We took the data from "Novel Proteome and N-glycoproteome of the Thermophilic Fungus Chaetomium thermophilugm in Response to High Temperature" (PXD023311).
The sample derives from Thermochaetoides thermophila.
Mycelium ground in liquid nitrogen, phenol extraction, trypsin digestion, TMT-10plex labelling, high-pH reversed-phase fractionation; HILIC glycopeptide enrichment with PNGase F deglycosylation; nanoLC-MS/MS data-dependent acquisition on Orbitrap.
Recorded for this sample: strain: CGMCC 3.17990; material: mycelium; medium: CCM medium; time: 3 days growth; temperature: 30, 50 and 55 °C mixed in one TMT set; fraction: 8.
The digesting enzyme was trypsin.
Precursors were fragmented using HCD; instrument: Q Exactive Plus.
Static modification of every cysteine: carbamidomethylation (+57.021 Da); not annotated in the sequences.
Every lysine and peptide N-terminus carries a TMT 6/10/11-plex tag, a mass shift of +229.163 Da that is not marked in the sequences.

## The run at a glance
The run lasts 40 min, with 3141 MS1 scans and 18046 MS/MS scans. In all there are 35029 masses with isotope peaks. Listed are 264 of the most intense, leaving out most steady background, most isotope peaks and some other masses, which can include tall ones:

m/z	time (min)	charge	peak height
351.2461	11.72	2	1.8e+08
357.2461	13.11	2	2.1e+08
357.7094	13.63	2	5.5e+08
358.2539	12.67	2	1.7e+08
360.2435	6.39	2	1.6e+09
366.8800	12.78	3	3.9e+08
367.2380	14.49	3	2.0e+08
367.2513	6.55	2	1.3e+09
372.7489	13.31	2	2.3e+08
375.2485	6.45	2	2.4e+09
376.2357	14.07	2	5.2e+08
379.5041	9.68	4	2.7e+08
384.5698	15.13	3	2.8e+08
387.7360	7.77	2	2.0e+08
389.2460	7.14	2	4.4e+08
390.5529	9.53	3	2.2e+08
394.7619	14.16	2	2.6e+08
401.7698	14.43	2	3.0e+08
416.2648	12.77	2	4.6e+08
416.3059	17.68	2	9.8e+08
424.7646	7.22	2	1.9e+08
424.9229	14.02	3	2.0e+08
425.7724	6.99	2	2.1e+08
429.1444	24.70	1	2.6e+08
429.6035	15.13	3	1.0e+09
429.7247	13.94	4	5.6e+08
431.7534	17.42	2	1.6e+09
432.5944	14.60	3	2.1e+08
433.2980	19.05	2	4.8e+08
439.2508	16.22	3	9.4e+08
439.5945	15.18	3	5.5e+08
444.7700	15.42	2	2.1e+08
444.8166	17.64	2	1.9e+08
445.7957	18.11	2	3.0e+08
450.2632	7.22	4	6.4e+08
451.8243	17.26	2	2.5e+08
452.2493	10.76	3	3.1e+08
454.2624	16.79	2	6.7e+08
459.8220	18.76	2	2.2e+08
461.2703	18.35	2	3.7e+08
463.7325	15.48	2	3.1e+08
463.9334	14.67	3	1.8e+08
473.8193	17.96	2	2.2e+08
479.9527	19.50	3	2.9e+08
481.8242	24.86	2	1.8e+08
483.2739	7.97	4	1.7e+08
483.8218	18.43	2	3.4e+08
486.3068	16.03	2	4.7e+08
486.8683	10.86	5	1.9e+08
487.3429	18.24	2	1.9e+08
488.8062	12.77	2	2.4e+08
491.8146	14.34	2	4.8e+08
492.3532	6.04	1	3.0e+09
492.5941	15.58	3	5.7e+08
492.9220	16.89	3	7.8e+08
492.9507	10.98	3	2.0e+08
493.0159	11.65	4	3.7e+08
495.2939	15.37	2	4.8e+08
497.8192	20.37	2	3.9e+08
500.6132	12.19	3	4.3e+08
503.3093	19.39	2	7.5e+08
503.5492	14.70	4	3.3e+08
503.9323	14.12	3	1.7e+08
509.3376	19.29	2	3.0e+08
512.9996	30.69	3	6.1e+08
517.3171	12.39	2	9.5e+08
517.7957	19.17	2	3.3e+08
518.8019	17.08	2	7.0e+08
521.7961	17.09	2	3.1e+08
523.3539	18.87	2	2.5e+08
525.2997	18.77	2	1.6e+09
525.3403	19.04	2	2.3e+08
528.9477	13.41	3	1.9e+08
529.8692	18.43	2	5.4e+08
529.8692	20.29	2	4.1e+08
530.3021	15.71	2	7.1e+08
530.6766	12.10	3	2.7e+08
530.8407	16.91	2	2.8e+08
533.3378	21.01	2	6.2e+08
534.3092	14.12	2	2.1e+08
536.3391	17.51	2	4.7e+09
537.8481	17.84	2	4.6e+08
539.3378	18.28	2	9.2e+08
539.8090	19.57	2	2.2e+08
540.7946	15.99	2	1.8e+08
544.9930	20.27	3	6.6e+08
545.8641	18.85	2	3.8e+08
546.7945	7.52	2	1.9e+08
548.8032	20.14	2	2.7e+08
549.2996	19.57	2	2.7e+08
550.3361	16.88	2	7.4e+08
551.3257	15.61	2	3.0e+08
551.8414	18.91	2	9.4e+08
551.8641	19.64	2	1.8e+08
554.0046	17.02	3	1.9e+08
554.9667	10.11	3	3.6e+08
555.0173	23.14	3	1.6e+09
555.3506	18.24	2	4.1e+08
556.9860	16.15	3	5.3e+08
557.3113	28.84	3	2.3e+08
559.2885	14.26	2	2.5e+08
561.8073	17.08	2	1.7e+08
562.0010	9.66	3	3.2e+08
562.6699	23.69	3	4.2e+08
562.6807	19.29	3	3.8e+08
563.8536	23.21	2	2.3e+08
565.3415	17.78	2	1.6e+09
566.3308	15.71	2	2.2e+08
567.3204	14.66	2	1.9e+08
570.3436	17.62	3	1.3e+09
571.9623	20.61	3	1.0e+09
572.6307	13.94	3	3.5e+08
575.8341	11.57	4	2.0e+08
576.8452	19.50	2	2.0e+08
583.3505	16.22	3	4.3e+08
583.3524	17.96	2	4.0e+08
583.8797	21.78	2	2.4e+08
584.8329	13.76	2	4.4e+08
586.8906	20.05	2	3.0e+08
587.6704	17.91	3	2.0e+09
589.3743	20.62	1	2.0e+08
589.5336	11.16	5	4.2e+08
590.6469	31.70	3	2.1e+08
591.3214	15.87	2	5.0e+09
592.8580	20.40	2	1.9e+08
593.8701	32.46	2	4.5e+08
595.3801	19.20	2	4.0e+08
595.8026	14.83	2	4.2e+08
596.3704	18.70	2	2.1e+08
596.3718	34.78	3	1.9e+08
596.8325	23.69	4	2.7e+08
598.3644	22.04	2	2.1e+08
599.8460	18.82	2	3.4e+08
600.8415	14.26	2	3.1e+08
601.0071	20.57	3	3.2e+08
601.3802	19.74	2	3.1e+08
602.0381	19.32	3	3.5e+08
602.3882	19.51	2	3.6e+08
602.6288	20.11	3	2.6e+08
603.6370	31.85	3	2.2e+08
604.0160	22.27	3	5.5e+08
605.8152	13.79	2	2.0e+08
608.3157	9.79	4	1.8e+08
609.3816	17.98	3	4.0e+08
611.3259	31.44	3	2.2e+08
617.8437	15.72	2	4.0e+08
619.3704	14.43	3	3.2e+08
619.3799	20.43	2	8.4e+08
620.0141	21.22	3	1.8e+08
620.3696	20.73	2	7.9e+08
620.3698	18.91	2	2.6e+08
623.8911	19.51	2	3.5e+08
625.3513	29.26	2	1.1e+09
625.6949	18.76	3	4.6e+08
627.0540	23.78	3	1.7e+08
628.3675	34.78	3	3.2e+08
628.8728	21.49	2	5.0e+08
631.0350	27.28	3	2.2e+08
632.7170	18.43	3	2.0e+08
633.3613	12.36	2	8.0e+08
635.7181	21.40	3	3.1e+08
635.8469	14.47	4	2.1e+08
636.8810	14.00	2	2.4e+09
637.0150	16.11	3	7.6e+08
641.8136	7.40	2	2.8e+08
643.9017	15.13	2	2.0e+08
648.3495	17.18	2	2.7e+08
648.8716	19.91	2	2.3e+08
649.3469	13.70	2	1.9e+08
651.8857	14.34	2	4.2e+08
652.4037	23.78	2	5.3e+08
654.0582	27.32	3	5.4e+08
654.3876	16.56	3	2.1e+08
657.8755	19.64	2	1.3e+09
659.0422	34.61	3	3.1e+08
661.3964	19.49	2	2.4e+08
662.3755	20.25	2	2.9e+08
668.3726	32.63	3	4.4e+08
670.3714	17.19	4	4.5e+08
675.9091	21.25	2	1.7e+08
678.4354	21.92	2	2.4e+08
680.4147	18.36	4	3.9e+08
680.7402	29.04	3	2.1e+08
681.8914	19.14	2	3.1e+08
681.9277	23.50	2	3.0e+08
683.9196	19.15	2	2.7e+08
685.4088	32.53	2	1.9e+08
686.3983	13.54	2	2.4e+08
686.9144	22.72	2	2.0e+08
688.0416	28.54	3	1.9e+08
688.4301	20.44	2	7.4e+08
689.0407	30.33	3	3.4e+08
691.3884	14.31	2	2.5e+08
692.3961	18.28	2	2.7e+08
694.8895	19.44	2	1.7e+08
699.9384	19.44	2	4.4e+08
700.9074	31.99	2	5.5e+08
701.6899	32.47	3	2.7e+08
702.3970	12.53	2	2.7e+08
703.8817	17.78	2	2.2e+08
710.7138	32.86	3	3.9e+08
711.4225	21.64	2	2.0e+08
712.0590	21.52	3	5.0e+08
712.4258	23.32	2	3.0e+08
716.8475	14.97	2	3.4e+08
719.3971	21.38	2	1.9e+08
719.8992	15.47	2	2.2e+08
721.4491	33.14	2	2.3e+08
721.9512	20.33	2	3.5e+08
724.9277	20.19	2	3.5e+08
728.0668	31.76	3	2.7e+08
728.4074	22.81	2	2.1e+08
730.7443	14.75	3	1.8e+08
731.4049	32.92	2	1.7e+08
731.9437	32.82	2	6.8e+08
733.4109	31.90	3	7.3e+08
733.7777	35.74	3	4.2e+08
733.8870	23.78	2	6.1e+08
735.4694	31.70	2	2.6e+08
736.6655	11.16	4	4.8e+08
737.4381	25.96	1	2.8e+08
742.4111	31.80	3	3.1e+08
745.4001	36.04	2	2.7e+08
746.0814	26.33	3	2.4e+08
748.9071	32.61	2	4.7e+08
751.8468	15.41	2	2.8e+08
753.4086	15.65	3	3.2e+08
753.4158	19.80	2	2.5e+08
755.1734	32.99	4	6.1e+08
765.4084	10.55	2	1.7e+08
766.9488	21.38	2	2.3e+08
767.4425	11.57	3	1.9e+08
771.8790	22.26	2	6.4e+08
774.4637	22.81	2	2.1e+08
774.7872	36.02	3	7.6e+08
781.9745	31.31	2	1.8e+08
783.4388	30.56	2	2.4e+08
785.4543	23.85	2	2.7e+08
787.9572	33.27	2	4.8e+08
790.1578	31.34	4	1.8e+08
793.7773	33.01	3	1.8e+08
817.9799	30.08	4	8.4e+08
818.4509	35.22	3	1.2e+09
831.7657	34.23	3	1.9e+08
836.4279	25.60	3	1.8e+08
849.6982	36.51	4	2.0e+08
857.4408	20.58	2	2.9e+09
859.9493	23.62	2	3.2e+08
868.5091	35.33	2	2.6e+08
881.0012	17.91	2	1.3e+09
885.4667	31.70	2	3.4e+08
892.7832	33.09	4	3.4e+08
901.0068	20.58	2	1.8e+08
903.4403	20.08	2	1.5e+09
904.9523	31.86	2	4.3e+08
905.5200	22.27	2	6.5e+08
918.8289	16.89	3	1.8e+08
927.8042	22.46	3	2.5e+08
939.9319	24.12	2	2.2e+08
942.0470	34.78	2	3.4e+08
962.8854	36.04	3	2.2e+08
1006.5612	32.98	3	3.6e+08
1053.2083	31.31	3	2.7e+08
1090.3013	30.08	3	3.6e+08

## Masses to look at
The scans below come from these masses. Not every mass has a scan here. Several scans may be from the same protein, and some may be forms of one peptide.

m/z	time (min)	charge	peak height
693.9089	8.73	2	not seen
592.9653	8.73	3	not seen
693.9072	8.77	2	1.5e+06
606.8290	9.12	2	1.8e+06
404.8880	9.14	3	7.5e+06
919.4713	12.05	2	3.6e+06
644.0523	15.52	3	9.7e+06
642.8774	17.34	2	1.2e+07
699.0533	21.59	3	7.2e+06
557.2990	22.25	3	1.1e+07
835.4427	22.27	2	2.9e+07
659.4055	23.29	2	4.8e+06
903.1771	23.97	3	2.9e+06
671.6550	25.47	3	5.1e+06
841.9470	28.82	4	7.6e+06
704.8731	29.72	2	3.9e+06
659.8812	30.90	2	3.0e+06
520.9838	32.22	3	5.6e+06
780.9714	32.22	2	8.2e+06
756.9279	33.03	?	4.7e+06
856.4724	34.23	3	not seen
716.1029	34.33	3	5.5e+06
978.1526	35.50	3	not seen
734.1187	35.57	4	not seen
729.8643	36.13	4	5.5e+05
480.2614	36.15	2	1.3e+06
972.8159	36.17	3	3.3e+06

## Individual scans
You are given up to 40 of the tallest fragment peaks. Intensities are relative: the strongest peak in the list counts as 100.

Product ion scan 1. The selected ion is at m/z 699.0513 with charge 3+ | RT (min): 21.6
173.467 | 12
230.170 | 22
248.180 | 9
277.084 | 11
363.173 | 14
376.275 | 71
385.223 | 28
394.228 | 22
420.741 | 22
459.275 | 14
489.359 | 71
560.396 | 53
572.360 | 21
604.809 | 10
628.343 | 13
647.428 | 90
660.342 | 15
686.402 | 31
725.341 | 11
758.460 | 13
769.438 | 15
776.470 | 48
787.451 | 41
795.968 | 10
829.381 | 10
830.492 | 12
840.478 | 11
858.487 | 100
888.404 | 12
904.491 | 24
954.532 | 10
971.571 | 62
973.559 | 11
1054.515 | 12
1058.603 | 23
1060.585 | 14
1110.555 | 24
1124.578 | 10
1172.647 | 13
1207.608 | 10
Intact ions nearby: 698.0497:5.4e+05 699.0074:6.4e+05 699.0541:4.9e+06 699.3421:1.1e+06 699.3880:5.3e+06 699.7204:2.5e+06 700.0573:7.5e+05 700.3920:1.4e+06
Candidate: TQLNTALSNM[Oxidation]ESALK 99%
From: Indoleamine 2,3-dioxygenase-like protein (CTHT_0051700, G0SDG5, Chaetomium thermophilum)
Fragment annotation:
230.170,whole tag
277.084,M[Oxidation]E internal
376.275,y1
459.275,b2
489.359,y2
560.396,y3
572.360,b3
647.428,y4
686.402,b4
758.460,y5-H2O
769.438,b5-H2O
776.470,y5
787.451,b5
830.492,a6
840.478,b6-H2O
858.487,b6
971.571,b7
1058.603,b8
1060.585,y8-CH4SO
1124.578,y8
1172.647,b9

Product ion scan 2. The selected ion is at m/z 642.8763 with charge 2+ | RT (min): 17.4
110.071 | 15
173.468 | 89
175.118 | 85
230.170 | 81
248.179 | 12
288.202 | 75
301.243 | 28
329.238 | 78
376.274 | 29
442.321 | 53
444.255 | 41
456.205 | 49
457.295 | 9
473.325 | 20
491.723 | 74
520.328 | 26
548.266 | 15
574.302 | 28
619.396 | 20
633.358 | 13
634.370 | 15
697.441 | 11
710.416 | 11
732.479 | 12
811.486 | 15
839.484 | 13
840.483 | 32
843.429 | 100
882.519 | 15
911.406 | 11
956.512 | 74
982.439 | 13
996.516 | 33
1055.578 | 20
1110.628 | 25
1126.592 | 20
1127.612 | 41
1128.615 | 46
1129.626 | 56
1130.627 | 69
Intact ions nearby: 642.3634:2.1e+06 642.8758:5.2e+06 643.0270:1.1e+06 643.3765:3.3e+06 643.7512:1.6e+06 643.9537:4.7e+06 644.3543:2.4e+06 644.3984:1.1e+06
Candidate: VLPTGNAIDR 90%
From: Uncharacterized protein (CTHT_0022890, G0S4H9, Chaetomium thermophilum)
Fragment annotation:
175.118,y1
230.170,whole tag
301.243,a1
329.238,b1
442.321,b2
697.441,b5
811.486,b6
843.429,y8
882.519,b7
956.512,y9
1110.628,b9

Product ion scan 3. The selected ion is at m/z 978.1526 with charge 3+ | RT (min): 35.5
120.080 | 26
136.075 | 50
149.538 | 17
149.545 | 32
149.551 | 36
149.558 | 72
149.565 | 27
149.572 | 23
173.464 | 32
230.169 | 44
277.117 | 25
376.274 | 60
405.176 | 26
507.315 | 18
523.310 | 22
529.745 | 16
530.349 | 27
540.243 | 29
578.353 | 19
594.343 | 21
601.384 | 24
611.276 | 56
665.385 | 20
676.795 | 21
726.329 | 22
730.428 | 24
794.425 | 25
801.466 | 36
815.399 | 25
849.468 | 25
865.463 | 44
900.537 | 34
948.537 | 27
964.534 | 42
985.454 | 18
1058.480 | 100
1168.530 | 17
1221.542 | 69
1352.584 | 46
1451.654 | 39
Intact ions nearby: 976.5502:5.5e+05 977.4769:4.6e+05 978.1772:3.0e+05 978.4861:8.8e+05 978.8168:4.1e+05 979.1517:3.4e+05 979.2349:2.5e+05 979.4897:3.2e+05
Candidate: TPEEEGGEYMVFEQLVAEAAM[Oxidation]K 98%
From: J domain-containing protein (CTHT_0047810, G0SAU4, Chaetomium thermophilum)
Fragment annotation:
120.080,immonium F
136.075,immonium Y
230.169,whole tag
277.117,FE internal
376.274,y1
405.176,FEQ internal
523.310,y2
530.349,y3-CH4SO
594.343,y3
601.384,y4-CH4SO
665.385,y4
730.428,y5-CH4SO
794.425,y5
801.466,y6-CH4SO
815.399,b5
865.463,y6
900.537,y7-CH4SO
964.534,y7
1058.480,b8
1221.542,b9
1352.584,b10
1451.654,b11

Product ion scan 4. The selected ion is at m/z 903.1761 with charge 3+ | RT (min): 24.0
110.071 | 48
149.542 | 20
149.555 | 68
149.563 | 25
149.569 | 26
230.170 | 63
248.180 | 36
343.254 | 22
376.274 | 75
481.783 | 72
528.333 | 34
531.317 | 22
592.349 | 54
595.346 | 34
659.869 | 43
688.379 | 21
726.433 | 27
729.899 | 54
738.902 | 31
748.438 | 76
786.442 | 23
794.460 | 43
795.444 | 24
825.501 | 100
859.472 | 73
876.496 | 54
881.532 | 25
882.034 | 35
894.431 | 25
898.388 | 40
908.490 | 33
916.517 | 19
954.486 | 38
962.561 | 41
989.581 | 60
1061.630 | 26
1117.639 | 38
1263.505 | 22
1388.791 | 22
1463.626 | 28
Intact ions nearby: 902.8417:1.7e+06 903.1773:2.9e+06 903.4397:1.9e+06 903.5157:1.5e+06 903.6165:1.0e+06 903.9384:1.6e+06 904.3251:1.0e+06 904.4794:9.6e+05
Candidate: GQLPTVHVQEGTLQLQGVTDK at M+1 99%
From: ZW10 C-terminal helical domain-containing protein (CTHT_0066190, G0SGF9, Chaetomium thermophilum)
Fragment annotation:
110.071,immonium H
230.170,whole tag
376.274,y1
481.783,b7(2+)
528.333,b3
531.317,b8(2+)
592.349,y3
595.346,b9(2+)
659.869,b10(2+)
688.379,b11(2+)
726.433,b5
729.899,b12-H2O(2+)
738.902,b12(2+)
748.438,y5
786.442,b13-H2O(2+)
795.444,b13(2+)
825.501,b6
859.472,b14(2+)
876.496,y6
962.561,b7
989.581,y7
1061.630,b8
1117.639,y8
1388.791,y11

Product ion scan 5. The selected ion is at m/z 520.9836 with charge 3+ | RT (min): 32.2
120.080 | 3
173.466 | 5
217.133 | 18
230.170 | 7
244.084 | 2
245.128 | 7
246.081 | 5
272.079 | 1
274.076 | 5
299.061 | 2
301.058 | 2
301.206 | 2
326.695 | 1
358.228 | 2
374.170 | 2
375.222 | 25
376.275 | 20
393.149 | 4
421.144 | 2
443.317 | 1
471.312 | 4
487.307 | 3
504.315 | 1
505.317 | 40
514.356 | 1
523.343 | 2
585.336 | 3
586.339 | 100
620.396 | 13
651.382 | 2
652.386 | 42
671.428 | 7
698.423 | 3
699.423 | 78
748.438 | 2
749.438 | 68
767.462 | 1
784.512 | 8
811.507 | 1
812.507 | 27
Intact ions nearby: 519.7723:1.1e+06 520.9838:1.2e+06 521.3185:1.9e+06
Candidate: AGLDLLPFEK 99%
From: Uncharacterized protein (CTHT_0022890, G0S4H9, Chaetomium thermophilum)
Fragment annotation:
120.080,immonium F
217.133,PF-CO internal
230.170,whole tag
245.128,PF internal
301.206,b1
326.695,y3(2+)
358.228,b2
374.170,PFE internal
375.222,y4(2+)
376.275,y1
443.317,a3
471.312,b3
487.307,y2-H2O
505.317,y2
586.339,b4
652.386,y3
671.428,a5
699.423,b5
749.438,y4
784.512,a6
812.507,b6

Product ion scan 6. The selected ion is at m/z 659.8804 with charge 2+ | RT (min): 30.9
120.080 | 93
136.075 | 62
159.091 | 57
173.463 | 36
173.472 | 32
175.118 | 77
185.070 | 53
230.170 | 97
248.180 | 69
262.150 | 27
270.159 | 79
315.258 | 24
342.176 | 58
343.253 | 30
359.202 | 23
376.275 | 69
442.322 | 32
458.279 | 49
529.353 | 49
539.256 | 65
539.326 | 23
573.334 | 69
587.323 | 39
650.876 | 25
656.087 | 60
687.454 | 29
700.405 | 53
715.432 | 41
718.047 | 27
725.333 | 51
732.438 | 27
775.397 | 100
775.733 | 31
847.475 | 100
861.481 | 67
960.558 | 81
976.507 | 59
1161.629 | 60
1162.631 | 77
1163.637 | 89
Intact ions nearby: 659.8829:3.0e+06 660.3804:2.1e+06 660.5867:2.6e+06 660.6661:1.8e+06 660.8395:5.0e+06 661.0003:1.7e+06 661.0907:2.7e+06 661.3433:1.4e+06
Candidate: IDELFLPSR 99%
From: ZW10 C-terminal helical domain-containing protein (CTHT_0066190, G0SGF9, Chaetomium thermophilum)
Fragment annotation:
120.080,immonium F
175.118,y1
230.170,whole tag
262.150,y2
315.258,a1
342.176,y3-NH3
343.253,b1
359.202,y3
458.279,b2
587.323,b3
650.876,p-H2O(2+)
700.405,b4
732.438,y6
847.475,b5
861.481,y7
960.558,b6
976.507,y8

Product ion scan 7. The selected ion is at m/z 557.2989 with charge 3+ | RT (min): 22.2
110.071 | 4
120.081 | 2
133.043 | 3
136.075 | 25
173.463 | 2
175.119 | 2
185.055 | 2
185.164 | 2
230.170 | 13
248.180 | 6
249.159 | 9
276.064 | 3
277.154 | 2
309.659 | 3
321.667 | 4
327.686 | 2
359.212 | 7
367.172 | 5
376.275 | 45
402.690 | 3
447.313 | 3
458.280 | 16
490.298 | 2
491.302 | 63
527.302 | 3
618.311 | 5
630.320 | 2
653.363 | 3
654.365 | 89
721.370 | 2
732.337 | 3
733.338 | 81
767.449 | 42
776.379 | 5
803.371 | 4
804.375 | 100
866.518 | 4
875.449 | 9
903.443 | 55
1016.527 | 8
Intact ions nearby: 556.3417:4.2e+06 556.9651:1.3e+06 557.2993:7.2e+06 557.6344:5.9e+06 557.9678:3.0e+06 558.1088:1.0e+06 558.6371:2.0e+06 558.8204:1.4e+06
Candidate: EVCDAVLYDK 99%
From: J domain-containing protein (CTHT_0047810, G0SAU4, Chaetomium thermophilum)
Fragment annotation:
133.043,immonium C(cam)
136.075,immonium Y
230.170,whole tag
249.159,LY-CO internal
276.064,CD internal
277.154,LY internal
327.686,y3(2+)
359.212,b1
376.275,y1
458.280,b2
491.302,y2
618.311,b3
654.365,y3
733.338,b4
767.449,y4
776.379,a5
804.375,b5
866.518,y5
875.449,a6
903.443,b6
1016.527,b7

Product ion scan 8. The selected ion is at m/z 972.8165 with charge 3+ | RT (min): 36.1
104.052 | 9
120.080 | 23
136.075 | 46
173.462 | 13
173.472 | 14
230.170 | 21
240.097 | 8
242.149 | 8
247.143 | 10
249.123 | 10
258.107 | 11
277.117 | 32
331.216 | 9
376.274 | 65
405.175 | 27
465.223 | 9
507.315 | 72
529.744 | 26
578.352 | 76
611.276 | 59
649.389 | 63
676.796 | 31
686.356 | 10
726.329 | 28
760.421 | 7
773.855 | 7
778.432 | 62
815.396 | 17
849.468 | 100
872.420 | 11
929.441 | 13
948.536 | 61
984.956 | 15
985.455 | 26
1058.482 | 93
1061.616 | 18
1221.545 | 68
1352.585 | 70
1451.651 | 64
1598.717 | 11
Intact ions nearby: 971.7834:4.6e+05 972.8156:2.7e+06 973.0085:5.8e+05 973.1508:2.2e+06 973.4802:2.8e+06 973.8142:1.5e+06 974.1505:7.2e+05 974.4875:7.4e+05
Against scan 3, this peptide measures about 16.01 Da lighter. The peaks in common include scan 3's b5, b8, b9, b10, b11 and y1. Shifted by that mass: that scan's y2 to 507.315, y4 to 649.389, y5 to 778.432, y6 to 849.468, y7 to 948.536.
Candidate: TPEEEGGEYMVFEQLVAEAAMK 99%
From: J domain-containing protein (CTHT_0047810, G0SAU4, Chaetomium thermophilum)
Fragment annotation:
104.052,immonium M
120.080,immonium F
136.075,immonium Y
230.170,whole tag
240.097,EQ-H2O internal
242.149,QL internal
247.143,VF internal
249.123,FE-CO internal
258.107,EQ internal
277.117,FE internal
331.216,b1
376.274,y1
405.175,FEQ internal
507.315,y2
578.352,y3
649.389,y4
686.356,b4
760.421,y5-H2O
778.432,y5
815.396,b5
849.468,y6
872.420,b6
929.441,b7
948.536,y7
1058.482,b8
1061.616,y8
1221.545,b9
1352.585,b10
1451.651,b11
1598.717,b12

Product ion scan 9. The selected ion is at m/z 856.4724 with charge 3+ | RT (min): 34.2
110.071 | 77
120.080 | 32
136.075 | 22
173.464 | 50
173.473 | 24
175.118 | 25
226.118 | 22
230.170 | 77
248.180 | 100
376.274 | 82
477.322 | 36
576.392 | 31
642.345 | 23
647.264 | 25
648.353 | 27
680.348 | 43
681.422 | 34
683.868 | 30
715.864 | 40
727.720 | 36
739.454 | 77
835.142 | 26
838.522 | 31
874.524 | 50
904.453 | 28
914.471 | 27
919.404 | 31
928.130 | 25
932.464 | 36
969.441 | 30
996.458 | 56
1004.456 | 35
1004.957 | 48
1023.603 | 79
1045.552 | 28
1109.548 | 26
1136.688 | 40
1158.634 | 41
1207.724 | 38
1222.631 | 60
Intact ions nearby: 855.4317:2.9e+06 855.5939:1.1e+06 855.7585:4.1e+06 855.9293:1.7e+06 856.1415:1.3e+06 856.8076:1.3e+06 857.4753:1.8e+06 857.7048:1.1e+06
Candidate: M[Oxidation]NSFGVDILHAIGQVYVTK at M+1 99%
From: J domain-containing protein (CTHT_0047810, G0SAU4, Chaetomium thermophilum)
Fragment annotation:
110.071,immonium H
120.080,immonium F
136.075,immonium Y
230.170,whole tag
376.274,y1
477.322,y2
576.392,y3
680.348,b10(2+)
715.864,b11(2+)
739.454,y4
838.522,y5
932.464,b7-CH4SO
996.458,b7
1023.603,y7
1045.552,b17(2+)
1109.548,b8
1136.688,y8
1158.634,b9-CH4SO
1207.724,y9
1222.631,b9

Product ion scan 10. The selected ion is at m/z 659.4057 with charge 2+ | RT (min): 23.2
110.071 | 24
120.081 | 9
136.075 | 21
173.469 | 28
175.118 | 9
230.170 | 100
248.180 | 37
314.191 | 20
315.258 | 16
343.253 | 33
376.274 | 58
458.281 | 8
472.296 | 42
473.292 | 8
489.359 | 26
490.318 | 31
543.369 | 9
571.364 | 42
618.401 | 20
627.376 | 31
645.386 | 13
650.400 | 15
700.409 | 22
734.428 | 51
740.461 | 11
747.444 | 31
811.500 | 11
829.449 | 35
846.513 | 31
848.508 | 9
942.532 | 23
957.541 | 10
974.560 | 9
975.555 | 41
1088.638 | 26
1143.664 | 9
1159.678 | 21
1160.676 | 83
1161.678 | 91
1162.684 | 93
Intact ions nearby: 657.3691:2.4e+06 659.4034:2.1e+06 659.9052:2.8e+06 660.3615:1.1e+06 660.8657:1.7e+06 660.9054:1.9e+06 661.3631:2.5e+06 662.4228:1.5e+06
Candidate: LEVEELK 99%
From: J domain-containing protein (CTHT_0047810, G0SAU4, Chaetomium thermophilum)
Fragment annotation:
230.170,whole tag
315.258,a1
343.253,b1
376.274,y1
472.296,b2
489.359,y2
543.369,a3
571.364,b3
618.401,y3
650.400,p-H2O(2+)
700.409,b4
747.444,y4
829.449,b5
846.513,y5
942.532,b6
957.541,y6-H2O
975.555,y6

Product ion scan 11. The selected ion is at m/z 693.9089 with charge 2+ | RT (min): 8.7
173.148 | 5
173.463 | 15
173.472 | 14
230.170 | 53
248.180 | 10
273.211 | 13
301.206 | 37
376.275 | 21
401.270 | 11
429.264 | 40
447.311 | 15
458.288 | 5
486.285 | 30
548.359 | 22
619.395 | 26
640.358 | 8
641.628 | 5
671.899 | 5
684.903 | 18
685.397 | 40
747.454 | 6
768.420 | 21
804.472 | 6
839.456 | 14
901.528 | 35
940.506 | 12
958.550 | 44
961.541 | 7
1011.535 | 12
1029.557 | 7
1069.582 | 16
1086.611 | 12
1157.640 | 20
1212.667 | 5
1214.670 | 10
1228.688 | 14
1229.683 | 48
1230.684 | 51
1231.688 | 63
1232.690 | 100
Candidate: AQGPGQATAK 99%
From: Dihydroxyacetone kinase-like protein (CTHT_0061350, G0SFA4, Chaetomium thermophilum)
Fragment annotation:
230.170,whole tag
273.211,a1
301.206,b1
376.275,y1
401.270,a2
429.264,b2
447.311,y2
458.288,a3
486.285,b3
548.359,y3
619.395,y4
640.358,b5
684.903,p-H2O(2+)
685.397,p-NH3(2+)
747.454,y5
768.420,b6
804.472,y6
839.456,b7
901.528,y7
940.506,b8
958.550,y8
1011.535,b9
1069.582,y9-NH3
1086.611,y9

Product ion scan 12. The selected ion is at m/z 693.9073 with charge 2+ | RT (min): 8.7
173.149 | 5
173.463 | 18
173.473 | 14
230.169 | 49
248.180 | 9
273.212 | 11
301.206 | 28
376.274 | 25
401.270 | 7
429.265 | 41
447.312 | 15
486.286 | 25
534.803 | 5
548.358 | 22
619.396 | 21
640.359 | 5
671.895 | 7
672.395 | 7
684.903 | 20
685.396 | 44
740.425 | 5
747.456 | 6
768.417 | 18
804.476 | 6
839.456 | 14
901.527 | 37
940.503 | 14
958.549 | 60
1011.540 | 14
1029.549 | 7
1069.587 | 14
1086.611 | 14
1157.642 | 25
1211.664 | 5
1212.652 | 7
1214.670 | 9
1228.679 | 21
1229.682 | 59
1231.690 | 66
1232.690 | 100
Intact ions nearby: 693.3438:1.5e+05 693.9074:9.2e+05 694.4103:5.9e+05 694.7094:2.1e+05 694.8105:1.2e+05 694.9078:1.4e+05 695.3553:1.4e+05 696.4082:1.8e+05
Same precursor as scan 11 and at about the same time. The peaks in common include that scan's y2, y3, y4, y5, y6, y7, y8 and y9.
Candidate: AQGPGQATAK 99%
From: Dihydroxyacetone kinase-like protein (CTHT_0061350, G0SFA4, Chaetomium thermophilum)
Fragment annotation:
230.169,whole tag
273.212,a1
301.206,b1
376.274,y1
401.270,a2
429.265,b2
447.312,y2
486.286,b3
534.803,y9-H2O(2+)
548.358,y3
619.396,y4
640.359,b5
684.903,p-H2O(2+)
685.396,p-NH3(2+)
740.425,a6
747.456,y5
768.417,b6
804.476,y6
839.456,b7
901.527,y7
940.503,b8
958.549,y8
1011.540,b9
1069.587,y9-NH3
1086.611,y9

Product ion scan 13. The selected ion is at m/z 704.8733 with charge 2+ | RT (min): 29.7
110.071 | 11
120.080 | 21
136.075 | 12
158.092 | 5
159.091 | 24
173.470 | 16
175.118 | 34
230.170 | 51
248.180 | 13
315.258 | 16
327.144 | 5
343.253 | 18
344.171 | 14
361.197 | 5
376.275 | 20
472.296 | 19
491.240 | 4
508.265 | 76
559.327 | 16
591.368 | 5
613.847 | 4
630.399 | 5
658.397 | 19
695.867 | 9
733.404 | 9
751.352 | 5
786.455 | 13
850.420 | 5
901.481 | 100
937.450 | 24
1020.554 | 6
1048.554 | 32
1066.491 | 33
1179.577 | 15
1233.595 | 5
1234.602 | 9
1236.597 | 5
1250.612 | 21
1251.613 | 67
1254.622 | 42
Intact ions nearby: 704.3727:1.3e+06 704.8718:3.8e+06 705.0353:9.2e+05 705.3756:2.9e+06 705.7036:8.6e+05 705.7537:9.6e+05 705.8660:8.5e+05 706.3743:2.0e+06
Candidate: IESVQDFWR 99%
From: Putative translation initiation factor (CTHT_0066060, G0SGE7, Chaetomium thermophilum)
Fragment annotation:
120.080,immonium F
158.092,y1-NH3
159.091,immonium W
175.118,y1
230.170,whole tag
315.258,a1
343.253,b1
344.171,y2-NH3
361.197,y2
472.296,b2
491.240,y3-NH3
508.265,y3
559.327,b3
630.399,a4
658.397,b4
695.867,p-H2O(2+)
751.352,y5
786.455,b5
850.420,y6
901.481,b6
937.450,y7
1020.554,a7
1048.554,b7
1066.491,y8

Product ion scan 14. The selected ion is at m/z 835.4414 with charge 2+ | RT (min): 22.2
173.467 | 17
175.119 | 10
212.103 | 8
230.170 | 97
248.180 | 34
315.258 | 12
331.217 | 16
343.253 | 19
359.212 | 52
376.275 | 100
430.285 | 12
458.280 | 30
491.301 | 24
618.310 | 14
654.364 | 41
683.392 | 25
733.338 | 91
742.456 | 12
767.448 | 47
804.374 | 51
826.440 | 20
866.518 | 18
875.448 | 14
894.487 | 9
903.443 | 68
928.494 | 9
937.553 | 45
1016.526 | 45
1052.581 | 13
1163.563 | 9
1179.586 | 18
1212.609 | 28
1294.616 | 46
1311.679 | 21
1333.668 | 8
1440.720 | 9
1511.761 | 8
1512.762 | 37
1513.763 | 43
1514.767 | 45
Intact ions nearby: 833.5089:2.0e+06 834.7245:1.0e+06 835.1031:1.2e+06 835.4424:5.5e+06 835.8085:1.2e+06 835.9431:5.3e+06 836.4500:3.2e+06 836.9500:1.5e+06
Same neutral mass as scan 7, at another charge and at about the same time. Recurring here: that scan's b5, b6, b7, y1, y2, y3, y4 and y5.
Candidate: EVCDAVLYDK 99%
From: J domain-containing protein (CTHT_0047810, G0SAU4, Chaetomium thermophilum)
Fragment annotation:
230.170,whole tag
331.217,a1
359.212,b1
376.275,y1
430.285,a2
458.280,b2
491.301,y2
618.310,b3
654.364,y3
733.338,b4
767.448,y4
804.374,b5
826.440,p-H2O(2+)
866.518,y5
875.448,a6
903.443,b6
937.553,y6
1016.526,b7
1052.581,y7
1179.586,b8
1212.609,y8
1294.616,b9
1311.679,y9

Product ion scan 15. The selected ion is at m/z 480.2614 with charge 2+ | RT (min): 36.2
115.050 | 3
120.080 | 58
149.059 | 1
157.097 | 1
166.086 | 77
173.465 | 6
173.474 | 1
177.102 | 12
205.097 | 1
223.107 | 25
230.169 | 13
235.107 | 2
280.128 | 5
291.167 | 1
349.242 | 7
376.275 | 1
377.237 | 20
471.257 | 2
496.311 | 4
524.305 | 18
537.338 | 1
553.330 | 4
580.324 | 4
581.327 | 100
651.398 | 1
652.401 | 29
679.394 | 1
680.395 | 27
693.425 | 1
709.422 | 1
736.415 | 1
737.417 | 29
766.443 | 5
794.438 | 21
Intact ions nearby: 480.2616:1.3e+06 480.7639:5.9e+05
Candidate: FFGVGGF 99%
From: J domain-containing protein (CTHT_0047810, G0SAU4, Chaetomium thermophilum)
Fragment annotation:
115.050,GG internal
120.080,immonium F
157.097,GV internal
166.086,y1
205.097,y2-H2O
223.107,y2
230.169,whole tag
280.128,y3
349.242,a1
377.237,b1
471.257,p-H2O(2+)
496.311,a2
524.305,b2
553.330,a3
581.327,b3
652.401,a4
680.395,b4
709.422,a5
737.417,b5
766.443,a6
794.438,b6

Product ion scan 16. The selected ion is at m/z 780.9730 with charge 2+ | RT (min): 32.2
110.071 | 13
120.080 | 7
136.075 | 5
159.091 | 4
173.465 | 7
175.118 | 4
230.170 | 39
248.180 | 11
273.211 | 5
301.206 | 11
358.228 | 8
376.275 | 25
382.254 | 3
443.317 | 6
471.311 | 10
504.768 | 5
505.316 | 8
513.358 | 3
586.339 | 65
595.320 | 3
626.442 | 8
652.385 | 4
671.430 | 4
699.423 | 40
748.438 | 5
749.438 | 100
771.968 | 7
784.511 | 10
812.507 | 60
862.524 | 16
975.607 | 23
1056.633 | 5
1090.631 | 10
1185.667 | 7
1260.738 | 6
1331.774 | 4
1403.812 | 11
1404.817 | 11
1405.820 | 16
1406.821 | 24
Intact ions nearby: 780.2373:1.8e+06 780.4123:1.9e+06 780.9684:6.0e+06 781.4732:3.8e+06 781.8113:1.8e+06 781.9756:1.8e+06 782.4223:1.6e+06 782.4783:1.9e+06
The same neutral mass as scan 5, at another charge and at about the same time. The peaks in common include scan 5's b3, b4, b5, b6, y1, y2, y3 and y4.
Candidate: AGLDLLPFEK 99%
From: Uncharacterized protein (CTHT_0022890, G0S4H9, Chaetomium thermophilum)
Fragment annotation:
120.080,immonium F
230.170,whole tag
273.211,a1
301.206,b1
358.228,b2
376.275,y1
443.317,a3
471.311,b3
505.316,y2
586.339,b4
652.385,y3
671.430,a5
699.423,b5
749.438,y4
771.968,p-H2O(2+)
784.511,a6
812.507,b6
862.524,y5
975.607,y6
1056.633,b8
1090.631,y7
1185.667,b9
1260.738,y9

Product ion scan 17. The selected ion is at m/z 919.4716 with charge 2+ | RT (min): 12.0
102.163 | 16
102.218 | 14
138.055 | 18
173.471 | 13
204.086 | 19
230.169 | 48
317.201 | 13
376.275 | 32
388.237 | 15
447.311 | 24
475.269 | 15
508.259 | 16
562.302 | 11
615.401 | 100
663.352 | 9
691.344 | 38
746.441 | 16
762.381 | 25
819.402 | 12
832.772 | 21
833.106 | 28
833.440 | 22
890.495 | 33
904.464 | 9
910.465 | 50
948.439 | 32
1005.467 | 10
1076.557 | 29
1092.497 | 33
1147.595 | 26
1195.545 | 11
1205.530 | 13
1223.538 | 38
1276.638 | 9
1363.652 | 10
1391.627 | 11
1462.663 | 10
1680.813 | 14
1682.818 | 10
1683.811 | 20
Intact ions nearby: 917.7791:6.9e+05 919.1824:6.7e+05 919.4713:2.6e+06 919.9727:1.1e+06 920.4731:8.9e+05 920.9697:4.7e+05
Candidate: SASSEAGEGSMPAAK 90%
From: ARF GTPase activator-like protein (CTHT_0038820, G0S3T9, Chaetomium thermophilum)
Fragment annotation:
230.169,whole tag
317.201,b1
376.275,y1
388.237,b2
447.311,y2
475.269,b3
562.302,b4
615.401,y4
663.352,a5
691.344,b5
746.441,y5
762.381,b6
819.402,b7
890.495,y7
910.465,p-H2O(2+)
948.439,b8
1005.467,b9
1076.557,y9
1092.497,b10
1147.595,y10
1195.545,a11
1205.530,b11-H2O
1223.538,b11
1276.638,y11
1391.627,b13
1462.663,b14

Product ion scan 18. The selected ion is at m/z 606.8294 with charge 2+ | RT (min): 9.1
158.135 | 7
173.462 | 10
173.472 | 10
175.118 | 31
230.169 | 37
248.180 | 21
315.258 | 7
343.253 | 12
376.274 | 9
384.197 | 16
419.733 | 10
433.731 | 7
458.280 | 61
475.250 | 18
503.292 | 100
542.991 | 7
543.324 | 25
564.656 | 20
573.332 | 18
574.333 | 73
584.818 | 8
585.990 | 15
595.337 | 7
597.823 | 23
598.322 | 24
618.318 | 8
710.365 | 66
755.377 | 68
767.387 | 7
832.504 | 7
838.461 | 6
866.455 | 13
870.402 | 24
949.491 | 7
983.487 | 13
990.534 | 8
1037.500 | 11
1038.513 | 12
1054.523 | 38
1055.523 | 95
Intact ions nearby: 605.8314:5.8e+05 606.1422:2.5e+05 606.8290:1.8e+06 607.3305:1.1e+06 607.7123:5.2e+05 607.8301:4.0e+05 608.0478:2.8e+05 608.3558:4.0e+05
Candidate: LDHDGVTAR 99%
From: Putative heat shock protein (CTHT_0021290, G0S8C8, Chaetomium thermophilum)
Fragment annotation:
175.118,y1
230.169,whole tag
315.258,a1
343.253,b1
384.197,b5(2+)
433.731,b6(2+)
458.280,b2
475.250,b7-H2O(2+)
503.292,y5
595.337,b3
597.823,p-H2O(2+)
598.322,p-H2O(2+) 13C
618.318,y6
710.365,b4
755.377,y7
767.387,b5
838.461,a6
866.455,b6
870.402,y8
949.491,b7-H2O

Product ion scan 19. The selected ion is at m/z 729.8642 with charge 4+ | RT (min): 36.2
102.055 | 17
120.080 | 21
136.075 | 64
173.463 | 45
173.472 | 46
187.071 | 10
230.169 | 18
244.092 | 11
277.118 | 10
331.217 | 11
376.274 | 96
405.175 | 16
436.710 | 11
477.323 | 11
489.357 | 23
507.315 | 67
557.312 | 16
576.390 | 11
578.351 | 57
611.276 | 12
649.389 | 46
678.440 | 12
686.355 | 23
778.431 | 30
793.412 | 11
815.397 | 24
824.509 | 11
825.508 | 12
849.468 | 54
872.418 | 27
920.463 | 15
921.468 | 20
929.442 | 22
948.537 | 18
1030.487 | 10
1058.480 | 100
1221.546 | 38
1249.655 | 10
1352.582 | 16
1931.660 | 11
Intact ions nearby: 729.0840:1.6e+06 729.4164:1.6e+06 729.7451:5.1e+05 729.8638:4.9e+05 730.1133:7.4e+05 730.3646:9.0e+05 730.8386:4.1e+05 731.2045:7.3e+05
The same neutral mass as scan 8, at another charge and at about the same time. Shared peaks include that scan's b10, y1, y2, y3, y4, y5, y6 and y7.
Candidate: TPEEEGGEYMVFEQLVAEAAMK 99%
From: J domain-containing protein (CTHT_0047810, G0SAU4, Chaetomium thermophilum)
Fragment annotation:
102.055,immonium E
120.080,immonium F
136.075,immonium Y
187.071,EG internal
230.169,whole tag
244.092,EGG internal
277.118,FE internal
331.217,b1
376.274,y1
405.175,FEQ internal
507.315,y2
557.312,b3
578.351,y3
649.389,y4
686.355,b4
778.431,y5
815.397,b5
849.468,y6
872.418,b6
921.468,y14-NH3(2+)
929.442,b7
948.537,y7
1030.487,a8
1058.480,b8
1221.546,b9
1352.582,b10

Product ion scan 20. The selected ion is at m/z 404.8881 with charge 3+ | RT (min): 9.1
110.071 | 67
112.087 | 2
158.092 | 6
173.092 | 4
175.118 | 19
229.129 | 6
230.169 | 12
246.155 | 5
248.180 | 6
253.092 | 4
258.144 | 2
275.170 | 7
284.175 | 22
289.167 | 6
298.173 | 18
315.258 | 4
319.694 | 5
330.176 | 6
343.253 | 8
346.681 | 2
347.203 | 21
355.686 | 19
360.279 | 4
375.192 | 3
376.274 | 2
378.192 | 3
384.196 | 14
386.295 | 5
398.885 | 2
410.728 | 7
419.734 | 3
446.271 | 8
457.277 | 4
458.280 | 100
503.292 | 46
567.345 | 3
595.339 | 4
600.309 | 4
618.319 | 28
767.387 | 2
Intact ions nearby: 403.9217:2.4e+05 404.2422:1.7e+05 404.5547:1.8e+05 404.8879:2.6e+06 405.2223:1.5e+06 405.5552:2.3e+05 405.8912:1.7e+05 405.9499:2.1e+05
The same neutral mass as scan 18, in a different charge state and at about the same time. Shared peaks include scan 18's b1, b2, b3, b5, b5(2+), y1, y5 and y6.
Candidate: LDHDGVTAR 99%
From: Putative heat shock protein (CTHT_0021290, G0S8C8, Chaetomium thermophilum)
Fragment annotation:
110.071,immonium H
112.087,immonium R-NH3
158.092,y1-NH3
173.092,TA internal
175.118,y1
229.129,y2-NH3
230.169,whole tag
246.155,y2
253.092,DH internal
258.144,GVT internal
289.167,b3-H2O(2+)
298.173,b3(2+)
315.258,a1
330.176,y3-NH3
343.253,b1
346.681,b4-H2O(2+)
347.203,y3
355.686,b4(2+)
375.192,b5-H2O(2+)
378.192,y7(2+)
384.196,b5(2+)
398.885,p-H2O(3+)
446.271,y4
458.280,b2
503.292,y5
567.345,a3
595.339,b3
600.309,y6-H2O
618.319,y6
767.387,b5

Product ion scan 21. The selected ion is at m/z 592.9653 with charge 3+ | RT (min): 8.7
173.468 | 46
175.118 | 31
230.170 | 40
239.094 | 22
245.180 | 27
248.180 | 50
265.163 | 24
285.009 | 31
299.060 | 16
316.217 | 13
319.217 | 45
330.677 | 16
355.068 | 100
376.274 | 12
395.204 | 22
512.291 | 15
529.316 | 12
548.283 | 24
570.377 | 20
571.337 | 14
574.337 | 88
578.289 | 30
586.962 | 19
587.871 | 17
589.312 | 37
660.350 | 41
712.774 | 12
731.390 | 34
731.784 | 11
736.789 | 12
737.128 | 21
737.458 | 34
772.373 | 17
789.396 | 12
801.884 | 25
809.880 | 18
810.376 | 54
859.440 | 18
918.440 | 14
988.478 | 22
Candidate: SGNTAAQEMETPRR 99%
From: Putative heat shock protein (CTHT_0021290, G0S8C8, Chaetomium thermophilum)
Fragment annotation:
175.118,y1
230.170,whole tag
265.163,y4(2+)
395.204,y6(2+)
512.291,y4-NH3
529.316,y4
586.962,p-H2O(3+)
589.312,b4
660.350,b5
731.390,b6
772.373,y6-NH3
789.396,y6
801.884,b13(2+)
859.440,b7
918.440,y7
988.478,b8

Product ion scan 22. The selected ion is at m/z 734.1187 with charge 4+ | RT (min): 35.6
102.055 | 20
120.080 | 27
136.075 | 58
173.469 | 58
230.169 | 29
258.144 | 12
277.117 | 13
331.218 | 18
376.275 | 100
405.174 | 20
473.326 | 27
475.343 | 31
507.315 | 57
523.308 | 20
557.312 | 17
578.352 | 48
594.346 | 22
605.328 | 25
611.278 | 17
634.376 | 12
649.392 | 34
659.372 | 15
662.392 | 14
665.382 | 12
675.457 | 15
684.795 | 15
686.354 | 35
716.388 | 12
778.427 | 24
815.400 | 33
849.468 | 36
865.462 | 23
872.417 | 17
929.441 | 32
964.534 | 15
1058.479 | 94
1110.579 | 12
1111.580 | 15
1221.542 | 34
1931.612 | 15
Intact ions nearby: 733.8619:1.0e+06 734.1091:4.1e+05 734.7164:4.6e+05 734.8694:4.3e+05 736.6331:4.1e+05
Candidate: TPEEEGGEYM[Oxidation]VFEQLVAEAAMK at M+1 90%
From: J domain-containing protein (CTHT_0047810, G0SAU4, Chaetomium thermophilum)
Fragment annotation:
102.055,immonium E
120.080,immonium F
136.075,immonium Y
230.169,whole tag
277.117,FE internal
331.218,b1
376.275,y1
405.174,FEQ internal
507.315,y2
557.312,b3
578.352,y3
649.392,y4
686.354,b4
778.427,y5
815.400,b5
849.468,y6
872.417,b6
929.441,b7
1058.479,b8
1221.542,b9

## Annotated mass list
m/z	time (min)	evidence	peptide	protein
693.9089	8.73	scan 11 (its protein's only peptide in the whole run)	AQGPGQATAK	Dihydroxyacetone kinase-like protein (G0SFA4) (rests on one peptide)
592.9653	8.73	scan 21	SGNTAAQEMETPRR	Putative heat shock protein (G0S8C8)
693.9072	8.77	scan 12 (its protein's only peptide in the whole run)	AQGPGQATAK	Dihydroxyacetone kinase-like protein (G0SFA4) (rests on one peptide)
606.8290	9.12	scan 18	LDHDGVTAR	Putative heat shock protein (G0S8C8)
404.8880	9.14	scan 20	LDHDGVTAR	Putative heat shock protein (G0S8C8)
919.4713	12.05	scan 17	SASSEAGEGSMPAAK	ARF GTPase activator-like protein (G0S3T9)
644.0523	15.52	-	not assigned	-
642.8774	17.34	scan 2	VLPTGNAIDR	Uncharacterized protein (G0S4H9)
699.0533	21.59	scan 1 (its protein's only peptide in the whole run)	TQLNTALSNM[Oxidation]ESALK	Indoleamine 2,3-dioxygenase-like protein (G0SDG5) (rests on one peptide)
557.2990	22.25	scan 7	EVCDAVLYDK	J domain-containing protein (G0SAU4)
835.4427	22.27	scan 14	EVCDAVLYDK	J domain-containing protein (G0SAU4)
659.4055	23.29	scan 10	LEVEELK	J domain-containing protein (G0SAU4)
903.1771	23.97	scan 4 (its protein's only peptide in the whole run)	GQLPTVHVQEGTLQLQGVTDK at M+1	ZW10 C-terminal helical domain-containing protein (G0SGF9) (rests on one peptide)
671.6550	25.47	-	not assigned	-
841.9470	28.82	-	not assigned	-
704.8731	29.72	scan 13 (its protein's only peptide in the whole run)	IESVQDFWR	Putative translation initiation factor (G0SGE7) (rests on one peptide)
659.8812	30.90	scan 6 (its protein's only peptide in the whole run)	IDELFLPSR	ZW10 C-terminal helical domain-containing protein (G0SGF9) (rests on one peptide)
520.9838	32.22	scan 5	AGLDLLPFEK	Uncharacterized protein (G0S4H9)
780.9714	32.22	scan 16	AGLDLLPFEK	Uncharacterized protein (G0S4H9)
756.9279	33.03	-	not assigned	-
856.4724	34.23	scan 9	M[Oxidation]NSFGVDILHAIGQVYVTK at M+1	J domain-containing protein (G0SAU4)
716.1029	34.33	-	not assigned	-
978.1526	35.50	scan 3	TPEEEGGEYMVFEQLVAEAAM[Oxidation]K	J domain-containing protein (G0SAU4)
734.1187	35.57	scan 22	TPEEEGGEYM[Oxidation]VFEQLVAEAAMK at M+1	J domain-containing protein (G0SAU4)
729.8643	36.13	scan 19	TPEEEGGEYMVFEQLVAEAAMK	J domain-containing protein (G0SAU4)
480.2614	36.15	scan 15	FFGVGGF	J domain-containing protein (G0SAU4)
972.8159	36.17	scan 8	TPEEEGGEYMVFEQLVAEAAMK	J domain-containing protein (G0SAU4)

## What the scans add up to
- Scans 2, 5 and 16: 2 peptides of Uncharacterized protein (CTHT_0022890, G0S4H9, Chaetomium thermophilum). These scans cover residues 235-244 and 269-278 of its 425 residues.
- Scans 3, 7, 8, 9, 10, 14, 15, 19 and 22: 5 peptides of J domain-containing protein (CTHT_0047810, G0SAU4, Chaetomium thermophilum). These scans cover residues 281-306, 316-322, 398-407 and 434-455 of its 510 residues.
- Scans 4 and 6: 2 peptides of ZW10 C-terminal helical domain-containing protein (CTHT_0066190, G0SGF9, Chaetomium thermophilum). These scans cover residues 264-284 and 764-772 of its 861 residues.
- Scans 18, 20 and 21: 2 peptides of Putative heat shock protein (CTHT_0021290, G0S8C8, Chaetomium thermophilum). These scans cover residues 129-142 and 225-233 of its 257 residues.